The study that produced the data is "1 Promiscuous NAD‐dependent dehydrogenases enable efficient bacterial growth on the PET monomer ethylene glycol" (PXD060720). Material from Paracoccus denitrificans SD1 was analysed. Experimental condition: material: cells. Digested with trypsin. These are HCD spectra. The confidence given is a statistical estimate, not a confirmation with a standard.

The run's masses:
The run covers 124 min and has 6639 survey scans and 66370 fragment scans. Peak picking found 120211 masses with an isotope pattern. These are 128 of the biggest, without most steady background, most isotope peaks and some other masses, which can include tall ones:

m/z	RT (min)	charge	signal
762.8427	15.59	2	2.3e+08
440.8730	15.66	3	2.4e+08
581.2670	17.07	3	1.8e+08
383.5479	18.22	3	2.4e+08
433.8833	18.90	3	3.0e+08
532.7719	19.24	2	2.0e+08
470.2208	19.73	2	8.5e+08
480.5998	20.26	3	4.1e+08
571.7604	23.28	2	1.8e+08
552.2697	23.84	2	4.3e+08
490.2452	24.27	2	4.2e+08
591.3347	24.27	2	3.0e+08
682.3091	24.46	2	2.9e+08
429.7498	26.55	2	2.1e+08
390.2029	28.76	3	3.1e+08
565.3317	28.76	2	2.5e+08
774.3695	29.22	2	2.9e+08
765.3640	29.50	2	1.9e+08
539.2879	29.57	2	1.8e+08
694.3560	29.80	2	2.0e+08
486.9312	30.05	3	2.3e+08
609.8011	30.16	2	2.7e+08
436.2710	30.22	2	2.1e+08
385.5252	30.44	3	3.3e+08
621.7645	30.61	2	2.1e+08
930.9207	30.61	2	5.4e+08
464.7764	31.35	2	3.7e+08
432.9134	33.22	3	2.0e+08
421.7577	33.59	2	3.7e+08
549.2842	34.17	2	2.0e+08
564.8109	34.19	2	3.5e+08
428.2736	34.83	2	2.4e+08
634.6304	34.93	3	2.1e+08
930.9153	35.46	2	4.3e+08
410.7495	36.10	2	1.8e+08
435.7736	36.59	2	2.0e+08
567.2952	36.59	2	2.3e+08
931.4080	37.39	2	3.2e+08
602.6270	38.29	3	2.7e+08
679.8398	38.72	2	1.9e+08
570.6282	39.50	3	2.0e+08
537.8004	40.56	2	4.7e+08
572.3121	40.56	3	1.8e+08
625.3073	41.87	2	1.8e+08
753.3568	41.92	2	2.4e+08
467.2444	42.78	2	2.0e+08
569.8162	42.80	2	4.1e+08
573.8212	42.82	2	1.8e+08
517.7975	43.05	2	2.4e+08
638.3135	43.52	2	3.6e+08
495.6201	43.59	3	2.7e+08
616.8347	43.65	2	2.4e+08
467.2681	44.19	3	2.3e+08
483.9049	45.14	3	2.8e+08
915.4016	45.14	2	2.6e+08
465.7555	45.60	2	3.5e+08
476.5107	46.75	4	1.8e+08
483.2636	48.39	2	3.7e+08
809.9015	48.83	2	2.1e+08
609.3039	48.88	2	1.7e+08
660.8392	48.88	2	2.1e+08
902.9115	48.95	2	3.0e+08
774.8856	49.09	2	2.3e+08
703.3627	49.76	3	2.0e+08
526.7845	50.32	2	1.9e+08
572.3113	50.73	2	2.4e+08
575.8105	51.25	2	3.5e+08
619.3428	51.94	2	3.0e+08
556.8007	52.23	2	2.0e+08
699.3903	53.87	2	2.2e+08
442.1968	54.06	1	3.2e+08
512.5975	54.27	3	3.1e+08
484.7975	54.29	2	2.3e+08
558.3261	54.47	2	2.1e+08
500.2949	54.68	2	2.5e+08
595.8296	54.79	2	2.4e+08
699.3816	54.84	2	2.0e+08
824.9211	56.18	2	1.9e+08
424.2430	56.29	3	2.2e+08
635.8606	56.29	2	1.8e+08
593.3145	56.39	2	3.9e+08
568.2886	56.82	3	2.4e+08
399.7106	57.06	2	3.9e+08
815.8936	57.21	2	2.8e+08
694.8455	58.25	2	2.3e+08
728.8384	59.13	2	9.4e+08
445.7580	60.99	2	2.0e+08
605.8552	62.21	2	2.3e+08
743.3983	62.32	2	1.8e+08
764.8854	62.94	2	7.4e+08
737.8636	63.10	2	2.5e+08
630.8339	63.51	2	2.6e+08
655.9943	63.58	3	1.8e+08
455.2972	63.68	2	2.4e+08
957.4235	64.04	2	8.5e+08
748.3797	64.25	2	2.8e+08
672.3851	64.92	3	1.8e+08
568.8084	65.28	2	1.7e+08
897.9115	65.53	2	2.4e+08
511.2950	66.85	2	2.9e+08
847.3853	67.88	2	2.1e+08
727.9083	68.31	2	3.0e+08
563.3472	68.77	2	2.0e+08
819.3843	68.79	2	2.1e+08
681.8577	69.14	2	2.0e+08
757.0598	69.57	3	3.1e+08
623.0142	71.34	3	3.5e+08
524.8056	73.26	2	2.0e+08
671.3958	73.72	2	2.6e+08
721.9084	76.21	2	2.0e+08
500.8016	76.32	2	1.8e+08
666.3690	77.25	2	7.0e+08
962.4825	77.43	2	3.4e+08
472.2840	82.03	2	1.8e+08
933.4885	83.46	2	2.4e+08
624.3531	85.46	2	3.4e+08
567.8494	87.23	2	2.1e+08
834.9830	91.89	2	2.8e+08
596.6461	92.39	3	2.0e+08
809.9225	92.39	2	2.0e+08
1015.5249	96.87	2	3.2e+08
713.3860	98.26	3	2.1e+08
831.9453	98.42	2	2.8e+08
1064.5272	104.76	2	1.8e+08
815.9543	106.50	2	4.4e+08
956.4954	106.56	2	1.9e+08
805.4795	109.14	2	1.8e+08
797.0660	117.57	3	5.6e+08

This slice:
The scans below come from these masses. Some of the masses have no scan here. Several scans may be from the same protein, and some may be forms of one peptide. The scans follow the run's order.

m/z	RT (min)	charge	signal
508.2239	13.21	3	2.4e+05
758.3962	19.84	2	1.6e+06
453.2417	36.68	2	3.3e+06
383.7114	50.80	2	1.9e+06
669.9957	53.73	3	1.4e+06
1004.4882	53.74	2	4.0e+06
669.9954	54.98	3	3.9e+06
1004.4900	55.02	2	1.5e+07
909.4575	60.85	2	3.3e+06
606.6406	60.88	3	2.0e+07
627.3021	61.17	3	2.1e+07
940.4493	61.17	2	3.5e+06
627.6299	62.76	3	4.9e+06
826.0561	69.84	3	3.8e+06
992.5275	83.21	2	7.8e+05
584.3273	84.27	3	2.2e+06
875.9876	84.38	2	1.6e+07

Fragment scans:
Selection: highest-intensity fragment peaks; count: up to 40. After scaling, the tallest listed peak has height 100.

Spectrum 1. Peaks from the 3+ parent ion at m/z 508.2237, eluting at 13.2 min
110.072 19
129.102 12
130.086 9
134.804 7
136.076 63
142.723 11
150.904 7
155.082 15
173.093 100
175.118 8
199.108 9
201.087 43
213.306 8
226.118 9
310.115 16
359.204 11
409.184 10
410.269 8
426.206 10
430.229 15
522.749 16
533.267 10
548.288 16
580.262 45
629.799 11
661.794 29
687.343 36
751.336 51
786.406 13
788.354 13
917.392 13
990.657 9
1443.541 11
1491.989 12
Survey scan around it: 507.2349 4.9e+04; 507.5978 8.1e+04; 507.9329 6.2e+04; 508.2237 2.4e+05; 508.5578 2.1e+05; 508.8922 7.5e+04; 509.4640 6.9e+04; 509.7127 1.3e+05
Candidates: not identified

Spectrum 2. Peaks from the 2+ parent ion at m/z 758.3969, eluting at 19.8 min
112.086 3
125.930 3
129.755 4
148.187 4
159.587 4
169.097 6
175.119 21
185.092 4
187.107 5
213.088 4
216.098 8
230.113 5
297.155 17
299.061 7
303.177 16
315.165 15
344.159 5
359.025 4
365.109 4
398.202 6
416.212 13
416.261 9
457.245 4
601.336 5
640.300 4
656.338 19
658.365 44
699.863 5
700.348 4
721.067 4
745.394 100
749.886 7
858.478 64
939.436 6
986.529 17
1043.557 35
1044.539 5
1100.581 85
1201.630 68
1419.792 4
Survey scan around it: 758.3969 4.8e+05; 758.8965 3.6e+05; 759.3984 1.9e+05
Candidates:
* VSQTGGQLSGGQIQR (very high, 99%)
Assignments: 112.09 [imm R-17]; 169.10 [b2-18]; 175.12 [y1]; 187.11 [b2]; 216.10 [SQ internal]; 230.11 [QT internal]; 297.16 [b3-18]; 303.18 [y2]; 315.17 [b3]; 398.20 [b4-18]; 416.21 [b4]; 416.26 [y3]; 601.34 [y5]; 640.30 [b7-18]; 656.34 [y13-18^2+]; 658.37 [y6]; 699.86 [y14-18^2+]; 700.35 [y14-17^2+]; 745.39 [y7]; 749.89 [p-17^2+]; 858.48 [y8]; 986.53 [y9]; 1043.56 [y10]; 1100.58 [y11]; 1201.63 [y12]

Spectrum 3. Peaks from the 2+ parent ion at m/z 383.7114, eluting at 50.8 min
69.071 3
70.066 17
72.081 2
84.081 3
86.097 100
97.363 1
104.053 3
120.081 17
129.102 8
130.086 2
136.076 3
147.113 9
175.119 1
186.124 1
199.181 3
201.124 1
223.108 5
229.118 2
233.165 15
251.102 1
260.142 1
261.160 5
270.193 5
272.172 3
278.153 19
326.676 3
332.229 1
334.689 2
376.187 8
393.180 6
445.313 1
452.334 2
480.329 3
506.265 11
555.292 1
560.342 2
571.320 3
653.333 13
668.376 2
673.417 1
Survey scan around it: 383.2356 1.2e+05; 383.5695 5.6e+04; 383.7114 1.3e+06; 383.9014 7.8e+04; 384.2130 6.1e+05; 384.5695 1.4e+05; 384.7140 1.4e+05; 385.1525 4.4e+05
Candidates: no peptide assigned

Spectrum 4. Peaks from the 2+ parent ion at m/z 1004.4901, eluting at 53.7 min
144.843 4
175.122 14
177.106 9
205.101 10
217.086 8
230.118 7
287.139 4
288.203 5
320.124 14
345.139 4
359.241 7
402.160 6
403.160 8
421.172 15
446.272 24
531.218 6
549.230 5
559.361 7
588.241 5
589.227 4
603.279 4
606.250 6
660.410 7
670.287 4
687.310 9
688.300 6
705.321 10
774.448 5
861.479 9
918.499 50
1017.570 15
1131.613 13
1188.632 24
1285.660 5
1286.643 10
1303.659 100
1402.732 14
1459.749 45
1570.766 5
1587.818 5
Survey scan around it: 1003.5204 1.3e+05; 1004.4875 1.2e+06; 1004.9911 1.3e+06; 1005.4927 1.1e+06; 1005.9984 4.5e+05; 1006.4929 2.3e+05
Candidates:
* GFDTQGVDGNVGSNTISAIR (very high, 99%)
Assignments: 288.20 [y2]; 320.12 [b3]; 345.14 [DTQ internal]; 359.24 [y3]; 402.16 [DTQG internal]; 403.16 [b4-18]; 421.17 [b4]; 446.27 [y4]; 531.22 [b5-18]; 549.23 [b5]; 559.36 [y5]; 588.24 [b6-18]; 589.23 [b6-17]; 606.25 [b6]; 660.41 [y6]; 687.31 [b7-18]; 688.30 [b7-17]; 705.32 [b7]; 774.45 [y7]; 861.48 [y8]; 918.50 [y9]; 1017.57 [y10]; 1131.61 [y11]; 1188.63 [y12]; 1285.66 [y13-18]; 1286.64 [y13-17]; 1303.66 [y13]; 1402.73 [y14]; 1459.75 [y15]; 1587.82 [y16]

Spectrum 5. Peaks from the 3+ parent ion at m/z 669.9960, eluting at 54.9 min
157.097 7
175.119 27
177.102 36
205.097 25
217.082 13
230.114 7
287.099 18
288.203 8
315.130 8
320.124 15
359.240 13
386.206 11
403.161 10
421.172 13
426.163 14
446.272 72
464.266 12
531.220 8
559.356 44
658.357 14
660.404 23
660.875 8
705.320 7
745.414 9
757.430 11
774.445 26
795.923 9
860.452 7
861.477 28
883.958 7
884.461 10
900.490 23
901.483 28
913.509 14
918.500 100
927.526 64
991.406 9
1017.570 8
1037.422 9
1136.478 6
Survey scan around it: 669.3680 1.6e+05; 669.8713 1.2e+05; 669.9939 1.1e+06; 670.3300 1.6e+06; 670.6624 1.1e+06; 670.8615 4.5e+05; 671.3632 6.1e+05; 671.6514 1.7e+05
The same neutral mass as scan 4, in a different charge state. The peaks in common include scan 4's y3, y4, y5, y6, y7, y8, y9 and y10.
Candidates:
* GFDTQGVDGNVGSNTISAIR (very high, 99%)
Assignments: 157.10 [GV internal]; 175.12 [y1]; 177.10 [a2]; 205.10 [b2]; 217.08 [DT internal]; 230.11 [TQ internal]; 287.10 [DGN internal]; 288.20 [y2]; 320.12 [b3]; 359.24 [y3]; 386.21 [TQGV internal]; 403.16 [b4-18]; 421.17 [b4]; 446.27 [y4]; 531.22 [b5-18]; 559.36 [y5]; 660.40 [y6]; 705.32 [b7]; 774.45 [y7]; 861.48 [y8]; 900.49 [y9-18]; 918.50 [y9]; 991.41 [b10]; 1017.57 [y10]

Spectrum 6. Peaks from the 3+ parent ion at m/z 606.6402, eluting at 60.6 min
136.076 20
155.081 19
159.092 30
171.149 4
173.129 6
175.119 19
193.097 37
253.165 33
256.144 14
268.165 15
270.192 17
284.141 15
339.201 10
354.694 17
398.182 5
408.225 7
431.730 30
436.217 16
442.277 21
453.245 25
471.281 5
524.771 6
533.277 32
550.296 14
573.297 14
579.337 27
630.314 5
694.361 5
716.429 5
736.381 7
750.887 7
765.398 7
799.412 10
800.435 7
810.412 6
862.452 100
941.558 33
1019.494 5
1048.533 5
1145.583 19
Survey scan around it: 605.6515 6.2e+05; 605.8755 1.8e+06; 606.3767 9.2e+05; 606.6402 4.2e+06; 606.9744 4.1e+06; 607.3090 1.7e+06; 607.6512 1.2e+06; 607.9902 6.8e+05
Candidates:
* GYPGLANPWPADHPGLR (very high, 99%)
Assignments: 136.08 [imm Y]; 155.08 [PG internal]; 159.09 [imm W]; 175.12 [y1]; 193.10 [a2]; 256.14 [PW-28 internal]; 268.17 [PGL internal]; 270.19 [y2-18]; 284.14 [PW internal]; 339.20 [PGLA internal]; 398.18 [NPW internal]; 431.73 [y8^2+]; 442.28 [y4]; 453.25 [PGLAN internal]; 524.77 [y9^2+]; 533.28 [y15^3+]; 550.30 [PGLANP internal]; 573.30 [y10^2+]; 579.34 [y5]; 630.31 [y11^2+]; 694.36 [y6]; 750.89 [y14^2+]; 765.40 [y7]; 799.41 [y15^2+]; 862.45 [y8]; 1048.53 [y9]; 1145.58 [y10]

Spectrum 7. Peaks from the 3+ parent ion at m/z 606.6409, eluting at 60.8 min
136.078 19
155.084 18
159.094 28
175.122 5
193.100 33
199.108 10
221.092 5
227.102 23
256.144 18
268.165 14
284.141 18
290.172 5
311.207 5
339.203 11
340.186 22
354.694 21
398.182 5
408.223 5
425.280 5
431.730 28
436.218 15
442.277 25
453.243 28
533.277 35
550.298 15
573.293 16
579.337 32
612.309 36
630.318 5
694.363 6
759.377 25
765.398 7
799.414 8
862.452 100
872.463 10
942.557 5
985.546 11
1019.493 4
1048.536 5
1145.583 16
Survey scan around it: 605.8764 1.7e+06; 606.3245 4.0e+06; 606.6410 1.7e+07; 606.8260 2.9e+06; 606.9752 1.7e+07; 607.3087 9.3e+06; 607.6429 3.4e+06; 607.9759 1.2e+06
The same precursor as scan 6 and at about the same time. Recurring here: that scan's y8, y8^2+, y9, y10, y10^2+, y11^2+, y15^2+ and y15^3+.
Candidates:
* GYPGLANPWPADHPGLR (very high, 99%)
Assignments: 136.08 [imm Y]; 221.09 [b2]; 256.14 [PW-28 internal]; 268.17 [PGL internal]; 284.14 [PW internal]; 290.17 [y5^2+]; 339.20 [PGLA internal]; 398.18 [NPW internal]; 431.73 [y8^2+]; 442.28 [y4]; 453.24 [PGLAN internal]; 533.28 [y15^3+]; 550.30 [PGLANP internal]; 573.29 [y10^2+]; 579.34 [y5]; 630.32 [y11^2+]; 694.36 [y6]; 765.40 [y7]; 799.41 [y15^2+]; 862.45 [y8]; 1048.54 [y9]; 1145.58 [y10]

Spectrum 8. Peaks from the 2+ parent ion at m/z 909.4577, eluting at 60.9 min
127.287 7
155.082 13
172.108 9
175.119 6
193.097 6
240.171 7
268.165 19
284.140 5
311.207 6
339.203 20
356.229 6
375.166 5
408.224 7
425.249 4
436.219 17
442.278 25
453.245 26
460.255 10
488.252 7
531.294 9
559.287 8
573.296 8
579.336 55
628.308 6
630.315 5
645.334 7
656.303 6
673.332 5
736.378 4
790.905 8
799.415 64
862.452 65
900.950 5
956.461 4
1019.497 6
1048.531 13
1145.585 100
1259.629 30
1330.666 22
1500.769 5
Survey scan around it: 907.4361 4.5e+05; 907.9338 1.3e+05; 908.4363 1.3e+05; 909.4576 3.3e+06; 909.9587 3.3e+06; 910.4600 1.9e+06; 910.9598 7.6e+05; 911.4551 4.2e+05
The same neutral mass as scan 7, in a different charge state and at about the same time. Recurring here: scan 7's y4, y5, y8, y9, y10, y10^2+, y11^2+ and y15^2+.
Candidates:
* GYPGLANPWPADHPGLR (very high, 99%)
Assignments: 155.08 [PG internal]; 175.12 [y1]; 193.10 [a2]; 268.17 [PGL internal]; 284.14 [PW internal]; 339.20 [PGLA internal]; 375.17 [b4]; 425.25 [y4-17]; 442.28 [y4]; 453.25 [PGLAN internal]; 460.26 [a5]; 488.25 [b5]; 531.29 [a6]; 559.29 [b6]; 573.30 [y10^2+]; 579.34 [y5]; 630.32 [y11^2+]; 645.33 [a7]; 656.30 [b7-17]; 673.33 [b7]; 790.91 [y15-17^2+]; 799.42 [y15^2+]; 862.45 [y8]; 900.95 [p-17^2+]; 956.46 [b9]; 1048.53 [y9]; 1145.59 [y10]; 1259.63 [y11]; 1330.67 [y12]; 1500.77 [y14]

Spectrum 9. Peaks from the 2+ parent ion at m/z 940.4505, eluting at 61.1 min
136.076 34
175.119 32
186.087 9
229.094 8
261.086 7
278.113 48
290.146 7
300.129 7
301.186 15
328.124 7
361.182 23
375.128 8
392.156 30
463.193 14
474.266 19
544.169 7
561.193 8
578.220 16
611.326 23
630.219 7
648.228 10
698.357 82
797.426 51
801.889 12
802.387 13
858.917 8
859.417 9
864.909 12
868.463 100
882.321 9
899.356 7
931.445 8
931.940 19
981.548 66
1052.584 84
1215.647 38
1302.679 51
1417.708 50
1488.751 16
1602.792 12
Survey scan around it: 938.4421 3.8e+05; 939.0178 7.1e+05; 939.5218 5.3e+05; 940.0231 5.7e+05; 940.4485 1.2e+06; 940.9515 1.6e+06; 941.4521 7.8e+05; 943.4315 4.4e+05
Candidates:
* YNNADSYALAVSHLADR (very high, 99%)
Assignments: 136.08 [imm Y]; 175.12 [y1]; 186.09 [NA internal]; 229.09 [NN internal]; 261.09 [b2-17]; 278.11 [b2]; 290.15 [y2]; 300.13 [NNA internal]; 361.18 [y3]; 375.13 [b3-17]; 392.16 [b3]; 463.19 [b4]; 474.27 [y4]; 561.19 [b5-17]; 578.22 [b5]; 611.33 [y5]; 648.23 [b6-17]; 698.36 [y6]; 797.43 [y7]; 801.89 [y15^2+]; 802.39 [y15^2+ isotope]; 858.92 [y16^2+]; 859.42 [y16^2+ isotope]; 868.46 [y8]; 882.32 [b8-17]; 899.36 [b8]; 931.45 [p-18^2+]; 931.94 [p-17^2+]; 981.55 [y9]; 1052.58 [y10]; 1215.65 [y11]; 1302.68 [y12]; 1417.71 [y13]; 1488.75 [y14]; 1602.79 [y15]

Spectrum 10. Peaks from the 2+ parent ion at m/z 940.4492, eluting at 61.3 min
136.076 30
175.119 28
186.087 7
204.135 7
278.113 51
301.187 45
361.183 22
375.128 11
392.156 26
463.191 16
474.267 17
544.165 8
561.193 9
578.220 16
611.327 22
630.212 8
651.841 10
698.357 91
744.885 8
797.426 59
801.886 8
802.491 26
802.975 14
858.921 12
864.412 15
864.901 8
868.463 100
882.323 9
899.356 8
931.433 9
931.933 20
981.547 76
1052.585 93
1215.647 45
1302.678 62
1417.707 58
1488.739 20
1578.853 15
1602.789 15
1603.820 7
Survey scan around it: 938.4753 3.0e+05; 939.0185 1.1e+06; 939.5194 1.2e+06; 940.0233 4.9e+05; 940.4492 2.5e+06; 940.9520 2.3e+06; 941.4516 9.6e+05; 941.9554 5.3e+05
Same precursor as scan 9 and at about the same time. Shared peaks include scan 9's y9, y10, y11, y12, y13, y14, y15 and y16^2+.
Candidates:
* YNNADSYALAVSHLADR (very high, 99%)
Assignments: 136.08 [imm Y]; 175.12 [y1]; 186.09 [NA internal]; 278.11 [b2]; 361.18 [y3]; 375.13 [b3-17]; 392.16 [b3]; 463.19 [b4]; 474.27 [y4]; 561.19 [b5-17]; 578.22 [b5]; 611.33 [y5]; 651.84 [y12^2+]; 698.36 [y6]; 797.43 [y7]; 858.92 [y16^2+]; 868.46 [y8]; 882.32 [b8-17]; 899.36 [b8]; 931.93 [p-17^2+]; 981.55 [y9]; 1052.59 [y10]; 1215.65 [y11]; 1302.68 [y12]; 1417.71 [y13]; 1488.74 [y14]; 1602.79 [y15]

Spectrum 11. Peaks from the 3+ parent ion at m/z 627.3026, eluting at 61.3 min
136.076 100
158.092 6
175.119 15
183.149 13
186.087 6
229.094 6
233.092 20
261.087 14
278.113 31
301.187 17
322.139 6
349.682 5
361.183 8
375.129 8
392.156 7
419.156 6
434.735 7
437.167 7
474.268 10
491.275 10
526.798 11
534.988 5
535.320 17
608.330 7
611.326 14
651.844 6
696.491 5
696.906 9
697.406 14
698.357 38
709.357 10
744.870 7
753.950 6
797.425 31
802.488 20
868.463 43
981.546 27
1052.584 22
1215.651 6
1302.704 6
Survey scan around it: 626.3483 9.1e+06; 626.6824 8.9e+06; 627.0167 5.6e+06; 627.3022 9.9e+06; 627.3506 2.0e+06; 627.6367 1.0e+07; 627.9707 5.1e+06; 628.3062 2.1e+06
The same neutral mass as scan 9, at another charge and at about the same time. Recurring here: scan 9's y4, y5, y6, y7, y8, y9, y10 and y11.
Candidates:
* YNNADSYALAVSHLADR (very high, 99%)
Assignments: 136.08 [imm Y]; 158.09 [y1-17]; 175.12 [y1]; 186.09 [NA internal]; 229.09 [NN internal]; 261.09 [b2-17]; 278.11 [b2]; 322.14 [SYA internal]; 349.68 [y6^2+]; 361.18 [y3]; 375.13 [b3-17]; 392.16 [b3]; 434.74 [y8^2+]; 437.17 [ADSY internal]; 474.27 [y4]; 491.28 [y9^2+]; 526.80 [y10^2+]; 608.33 [y11^2+]; 611.33 [y5]; 651.84 [y12^2+]; 698.36 [y6]; 709.36 [y13^2+]; 744.87 [y14^2+]; 797.43 [y7]; 868.46 [y8]; 981.55 [y9]; 1052.58 [y10]; 1215.65 [y11]

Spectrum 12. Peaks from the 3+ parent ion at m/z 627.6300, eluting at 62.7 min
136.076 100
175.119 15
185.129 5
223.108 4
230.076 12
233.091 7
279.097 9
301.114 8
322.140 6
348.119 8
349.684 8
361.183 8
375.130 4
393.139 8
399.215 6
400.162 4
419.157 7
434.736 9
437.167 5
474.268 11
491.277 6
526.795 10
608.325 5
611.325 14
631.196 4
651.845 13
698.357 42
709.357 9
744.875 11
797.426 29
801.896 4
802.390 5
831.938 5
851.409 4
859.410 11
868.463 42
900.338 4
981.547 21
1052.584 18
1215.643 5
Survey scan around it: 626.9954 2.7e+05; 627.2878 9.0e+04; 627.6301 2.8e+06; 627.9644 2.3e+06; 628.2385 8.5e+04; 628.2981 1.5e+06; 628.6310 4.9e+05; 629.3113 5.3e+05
Against scan 9, this peptide measures about 0.98 Da heavier. Shared peaks include that scan's y5, y6, y7, y8, y9, y10, y11 and y15^2+. Shifted by that mass, divided by the ion's charge: scan 9's b2 to 279.10, b3 to 393.14, b8 to 900.34, y16^2+ to 859.41.
Candidates:
* YN[Deamidated]NADSYALAVSHLADR (high, 95%)
Assignments: 136.08 [imm Y]; 175.12 [y1]; 185.13 [AL internal]; 230.08 [N[Deamidated]N internal]; 279.10 [b2]; 301.11 [N[Deamidated]NA internal]; 322.14 [SYA internal]; 349.68 [y6^2+]; 361.18 [y3]; 375.13 [b3-18]; 393.14 [b3]; 399.22 [y7^2+]; 434.74 [y8^2+]; 437.17 [ADSY internal]; 474.27 [y4]; 491.28 [y9^2+]; 526.80 [y10^2+]; 608.33 [y11^2+]; 611.33 [y5]; 651.85 [y12^2+]; 698.36 [y6]; 709.36 [y13^2+]; 744.88 [y14^2+]; 797.43 [y7]; 801.90 [y15^2+]; 859.41 [y16^2+]; 868.46 [y8]; 900.34 [b8]; 981.55 [y9]; 1052.58 [y10]; 1215.64 [y11]

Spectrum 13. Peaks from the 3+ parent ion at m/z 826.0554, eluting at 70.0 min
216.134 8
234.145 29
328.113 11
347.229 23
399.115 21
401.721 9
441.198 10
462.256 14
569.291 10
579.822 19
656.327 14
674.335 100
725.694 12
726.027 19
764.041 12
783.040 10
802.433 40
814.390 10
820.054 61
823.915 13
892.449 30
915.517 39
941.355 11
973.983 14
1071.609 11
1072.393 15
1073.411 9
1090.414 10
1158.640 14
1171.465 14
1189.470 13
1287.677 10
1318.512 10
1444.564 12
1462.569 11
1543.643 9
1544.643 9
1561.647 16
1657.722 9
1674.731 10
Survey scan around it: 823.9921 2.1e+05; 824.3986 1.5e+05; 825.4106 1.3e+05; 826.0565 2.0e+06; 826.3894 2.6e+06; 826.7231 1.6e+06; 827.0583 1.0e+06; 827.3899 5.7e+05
Candidates: none found

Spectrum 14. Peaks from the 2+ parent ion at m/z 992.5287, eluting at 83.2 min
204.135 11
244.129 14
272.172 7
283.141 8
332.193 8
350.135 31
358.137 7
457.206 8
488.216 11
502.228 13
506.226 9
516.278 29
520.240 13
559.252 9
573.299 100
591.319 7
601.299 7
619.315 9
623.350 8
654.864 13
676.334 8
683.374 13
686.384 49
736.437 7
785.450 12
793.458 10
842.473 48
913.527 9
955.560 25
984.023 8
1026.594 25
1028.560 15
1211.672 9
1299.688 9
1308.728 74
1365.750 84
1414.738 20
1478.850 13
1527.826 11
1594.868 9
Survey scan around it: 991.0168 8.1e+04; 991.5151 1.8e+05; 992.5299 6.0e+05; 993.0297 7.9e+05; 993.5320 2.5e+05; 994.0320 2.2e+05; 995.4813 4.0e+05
Candidates:
* GVSFDLGPGQALGVIGPSGAGK (very high, 99%)
Assignments: 204.14 [y2]; 244.13 [b3]; 283.14 [PGQ internal]; 332.19 [y4]; 350.14 [SFD internal]; 488.22 [b5-18]; 506.23 [b5]; 516.28 [y6]; 573.30 [y7]; 601.30 [b6-18]; 619.32 [b6]; 654.86 [y15^2+]; 676.33 [b7]; 683.37 [y16^2+]; 686.38 [y8]; 785.45 [y9]; 842.47 [y10]; 955.56 [y11]; 984.02 [p-17^2+]; 1026.59 [y12]; 1211.67 [y14]; 1308.73 [y15]; 1365.75 [y16]; 1478.85 [y17]

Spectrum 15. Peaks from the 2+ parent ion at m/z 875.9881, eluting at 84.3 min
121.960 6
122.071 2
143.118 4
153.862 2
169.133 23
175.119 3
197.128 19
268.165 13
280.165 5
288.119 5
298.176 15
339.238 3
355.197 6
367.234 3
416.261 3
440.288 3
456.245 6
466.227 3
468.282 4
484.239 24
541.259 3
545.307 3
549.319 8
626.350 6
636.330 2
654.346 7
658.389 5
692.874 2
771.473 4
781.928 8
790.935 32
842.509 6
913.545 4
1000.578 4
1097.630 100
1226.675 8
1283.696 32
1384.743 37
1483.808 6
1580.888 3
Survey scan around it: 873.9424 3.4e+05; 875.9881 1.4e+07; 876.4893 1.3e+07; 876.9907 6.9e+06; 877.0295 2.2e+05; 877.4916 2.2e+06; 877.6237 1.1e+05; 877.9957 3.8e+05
Candidates:
* GLPVTGEPSAALLEQLR (very high, 99%)
Assignments: 143.12 [a2]; 169.13 [PV-28 internal]; 175.12 [y1]; 197.13 [PV internal]; 268.17 [b3]; 280.17 [PVT-18 internal]; 288.12 [TGE internal]; 298.18 [PVT internal]; 339.24 [a4]; 355.20 [PVTG internal]; 367.23 [b4]; 416.26 [y3]; 440.29 [a5]; 468.28 [b5]; 484.24 [PVTGE internal]; 545.31 [y4]; 549.32 [y10^2+]; 626.35 [a7]; 636.33 [b7-18]; 654.35 [b7]; 658.39 [y5]; 692.87 [y13^2+]; 771.47 [y6]; 781.93 [y15-18^2+]; 790.94 [y15^2+]; 842.51 [y7]; 913.55 [y8]; 1000.58 [y9]; 1097.63 [y10]; 1226.68 [y11]; 1283.70 [y12]; 1384.74 [y13]; 1483.81 [y14]

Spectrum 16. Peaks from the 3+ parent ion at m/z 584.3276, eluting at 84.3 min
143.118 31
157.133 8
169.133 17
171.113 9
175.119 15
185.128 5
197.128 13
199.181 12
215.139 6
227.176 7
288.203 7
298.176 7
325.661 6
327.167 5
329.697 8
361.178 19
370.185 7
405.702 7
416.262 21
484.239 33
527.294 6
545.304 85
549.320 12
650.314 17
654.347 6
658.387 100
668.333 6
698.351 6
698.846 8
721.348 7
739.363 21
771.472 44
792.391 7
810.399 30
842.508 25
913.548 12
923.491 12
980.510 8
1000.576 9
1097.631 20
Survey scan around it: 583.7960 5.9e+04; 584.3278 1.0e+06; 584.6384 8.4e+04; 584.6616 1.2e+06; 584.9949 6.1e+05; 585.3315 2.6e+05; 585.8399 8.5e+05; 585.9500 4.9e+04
Same neutral mass as scan 15, in a different charge state and at about the same time. Recurring here: that scan's y4, y5, y6, y7, y8, y9, y10 and y10^2+.
Candidates:
* GLPVTGEPSAALLEQLR (very high, 99%)
Assignments: 143.12 [a2]; 157.13 [AL-28 internal]; 169.13 [PV-28 internal]; 171.11 [b2]; 175.12 [y1]; 185.13 [AL internal]; 197.13 [PV internal]; 199.18 [LL-28 internal]; 227.18 [LL internal]; 288.20 [y2]; 298.18 [PVT internal]; 327.17 [PSAA internal]; 329.70 [y5^2+]; 416.26 [y3]; 484.24 [PVTGE internal]; 527.29 [y4-18]; 545.30 [y4]; 549.32 [y10^2+]; 654.35 [b7]; 658.39 [y5]; 771.47 [y6]; 842.51 [y7]; 913.55 [y8]; 980.51 [b11]; 1000.58 [y9]; 1097.63 [y10]

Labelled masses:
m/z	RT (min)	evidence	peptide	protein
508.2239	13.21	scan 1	no label	-
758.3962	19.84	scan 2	VSQTGGQLSGGQIQR	Type I secretion system ATPase (A1B3N4)
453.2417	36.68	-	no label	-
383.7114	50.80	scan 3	no label	-
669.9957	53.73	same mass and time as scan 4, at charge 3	GFDTQGVDGNVGSNTISAIR	Lytic murein transglycosylase (A1B2K6)
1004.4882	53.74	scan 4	GFDTQGVDGNVGSNTISAIR	Lytic murein transglycosylase (A1B2K6)
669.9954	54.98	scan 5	GFDTQGVDGNVGSNTISAIR	Lytic murein transglycosylase (A1B2K6)
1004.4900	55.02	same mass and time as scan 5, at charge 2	GFDTQGVDGNVGSNTISAIR	Lytic murein transglycosylase (A1B2K6)
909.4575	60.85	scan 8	GYPGLANPWPADHPGLR	Lytic murein transglycosylase (A1B2K6)
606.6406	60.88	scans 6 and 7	GYPGLANPWPADHPGLR	Lytic murein transglycosylase (A1B2K6)
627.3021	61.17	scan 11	YNNADSYALAVSHLADR	Lytic murein transglycosylase (A1B2K6)
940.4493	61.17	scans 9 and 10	YNNADSYALAVSHLADR	Lytic murein transglycosylase (A1B2K6)
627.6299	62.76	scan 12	YN[Deamidated]NADSYALAVSHLADR	Lytic murein transglycosylase (A1B2K6)
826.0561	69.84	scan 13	no label	-
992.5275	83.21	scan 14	GVSFDLGPGQALGVIGPSGAGK	Type I secretion system ATPase (A1B3N4)
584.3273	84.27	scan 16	GLPVTGEPSAALLEQLR	Lytic murein transglycosylase (A1B2K6)
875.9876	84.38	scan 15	GLPVTGEPSAALLEQLR	Lytic murein transglycosylase (A1B2K6)

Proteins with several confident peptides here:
- Scans 2 and 14: 2 peptides of Type I secretion system ATPase (Pden_2036, A1B3N4). These scans cover residues 354-375 and 466-480 of its 580 residues.
- Scans 4, 5, 6, 7, 8, 9, 10, 11, 12, 15 and 16: 4 peptides of Lytic murein transglycosylase (Pden_1653, A1B2K6). These scans cover residues 330-346, 349-365, 380-399 and 406-422 of its 424 residues.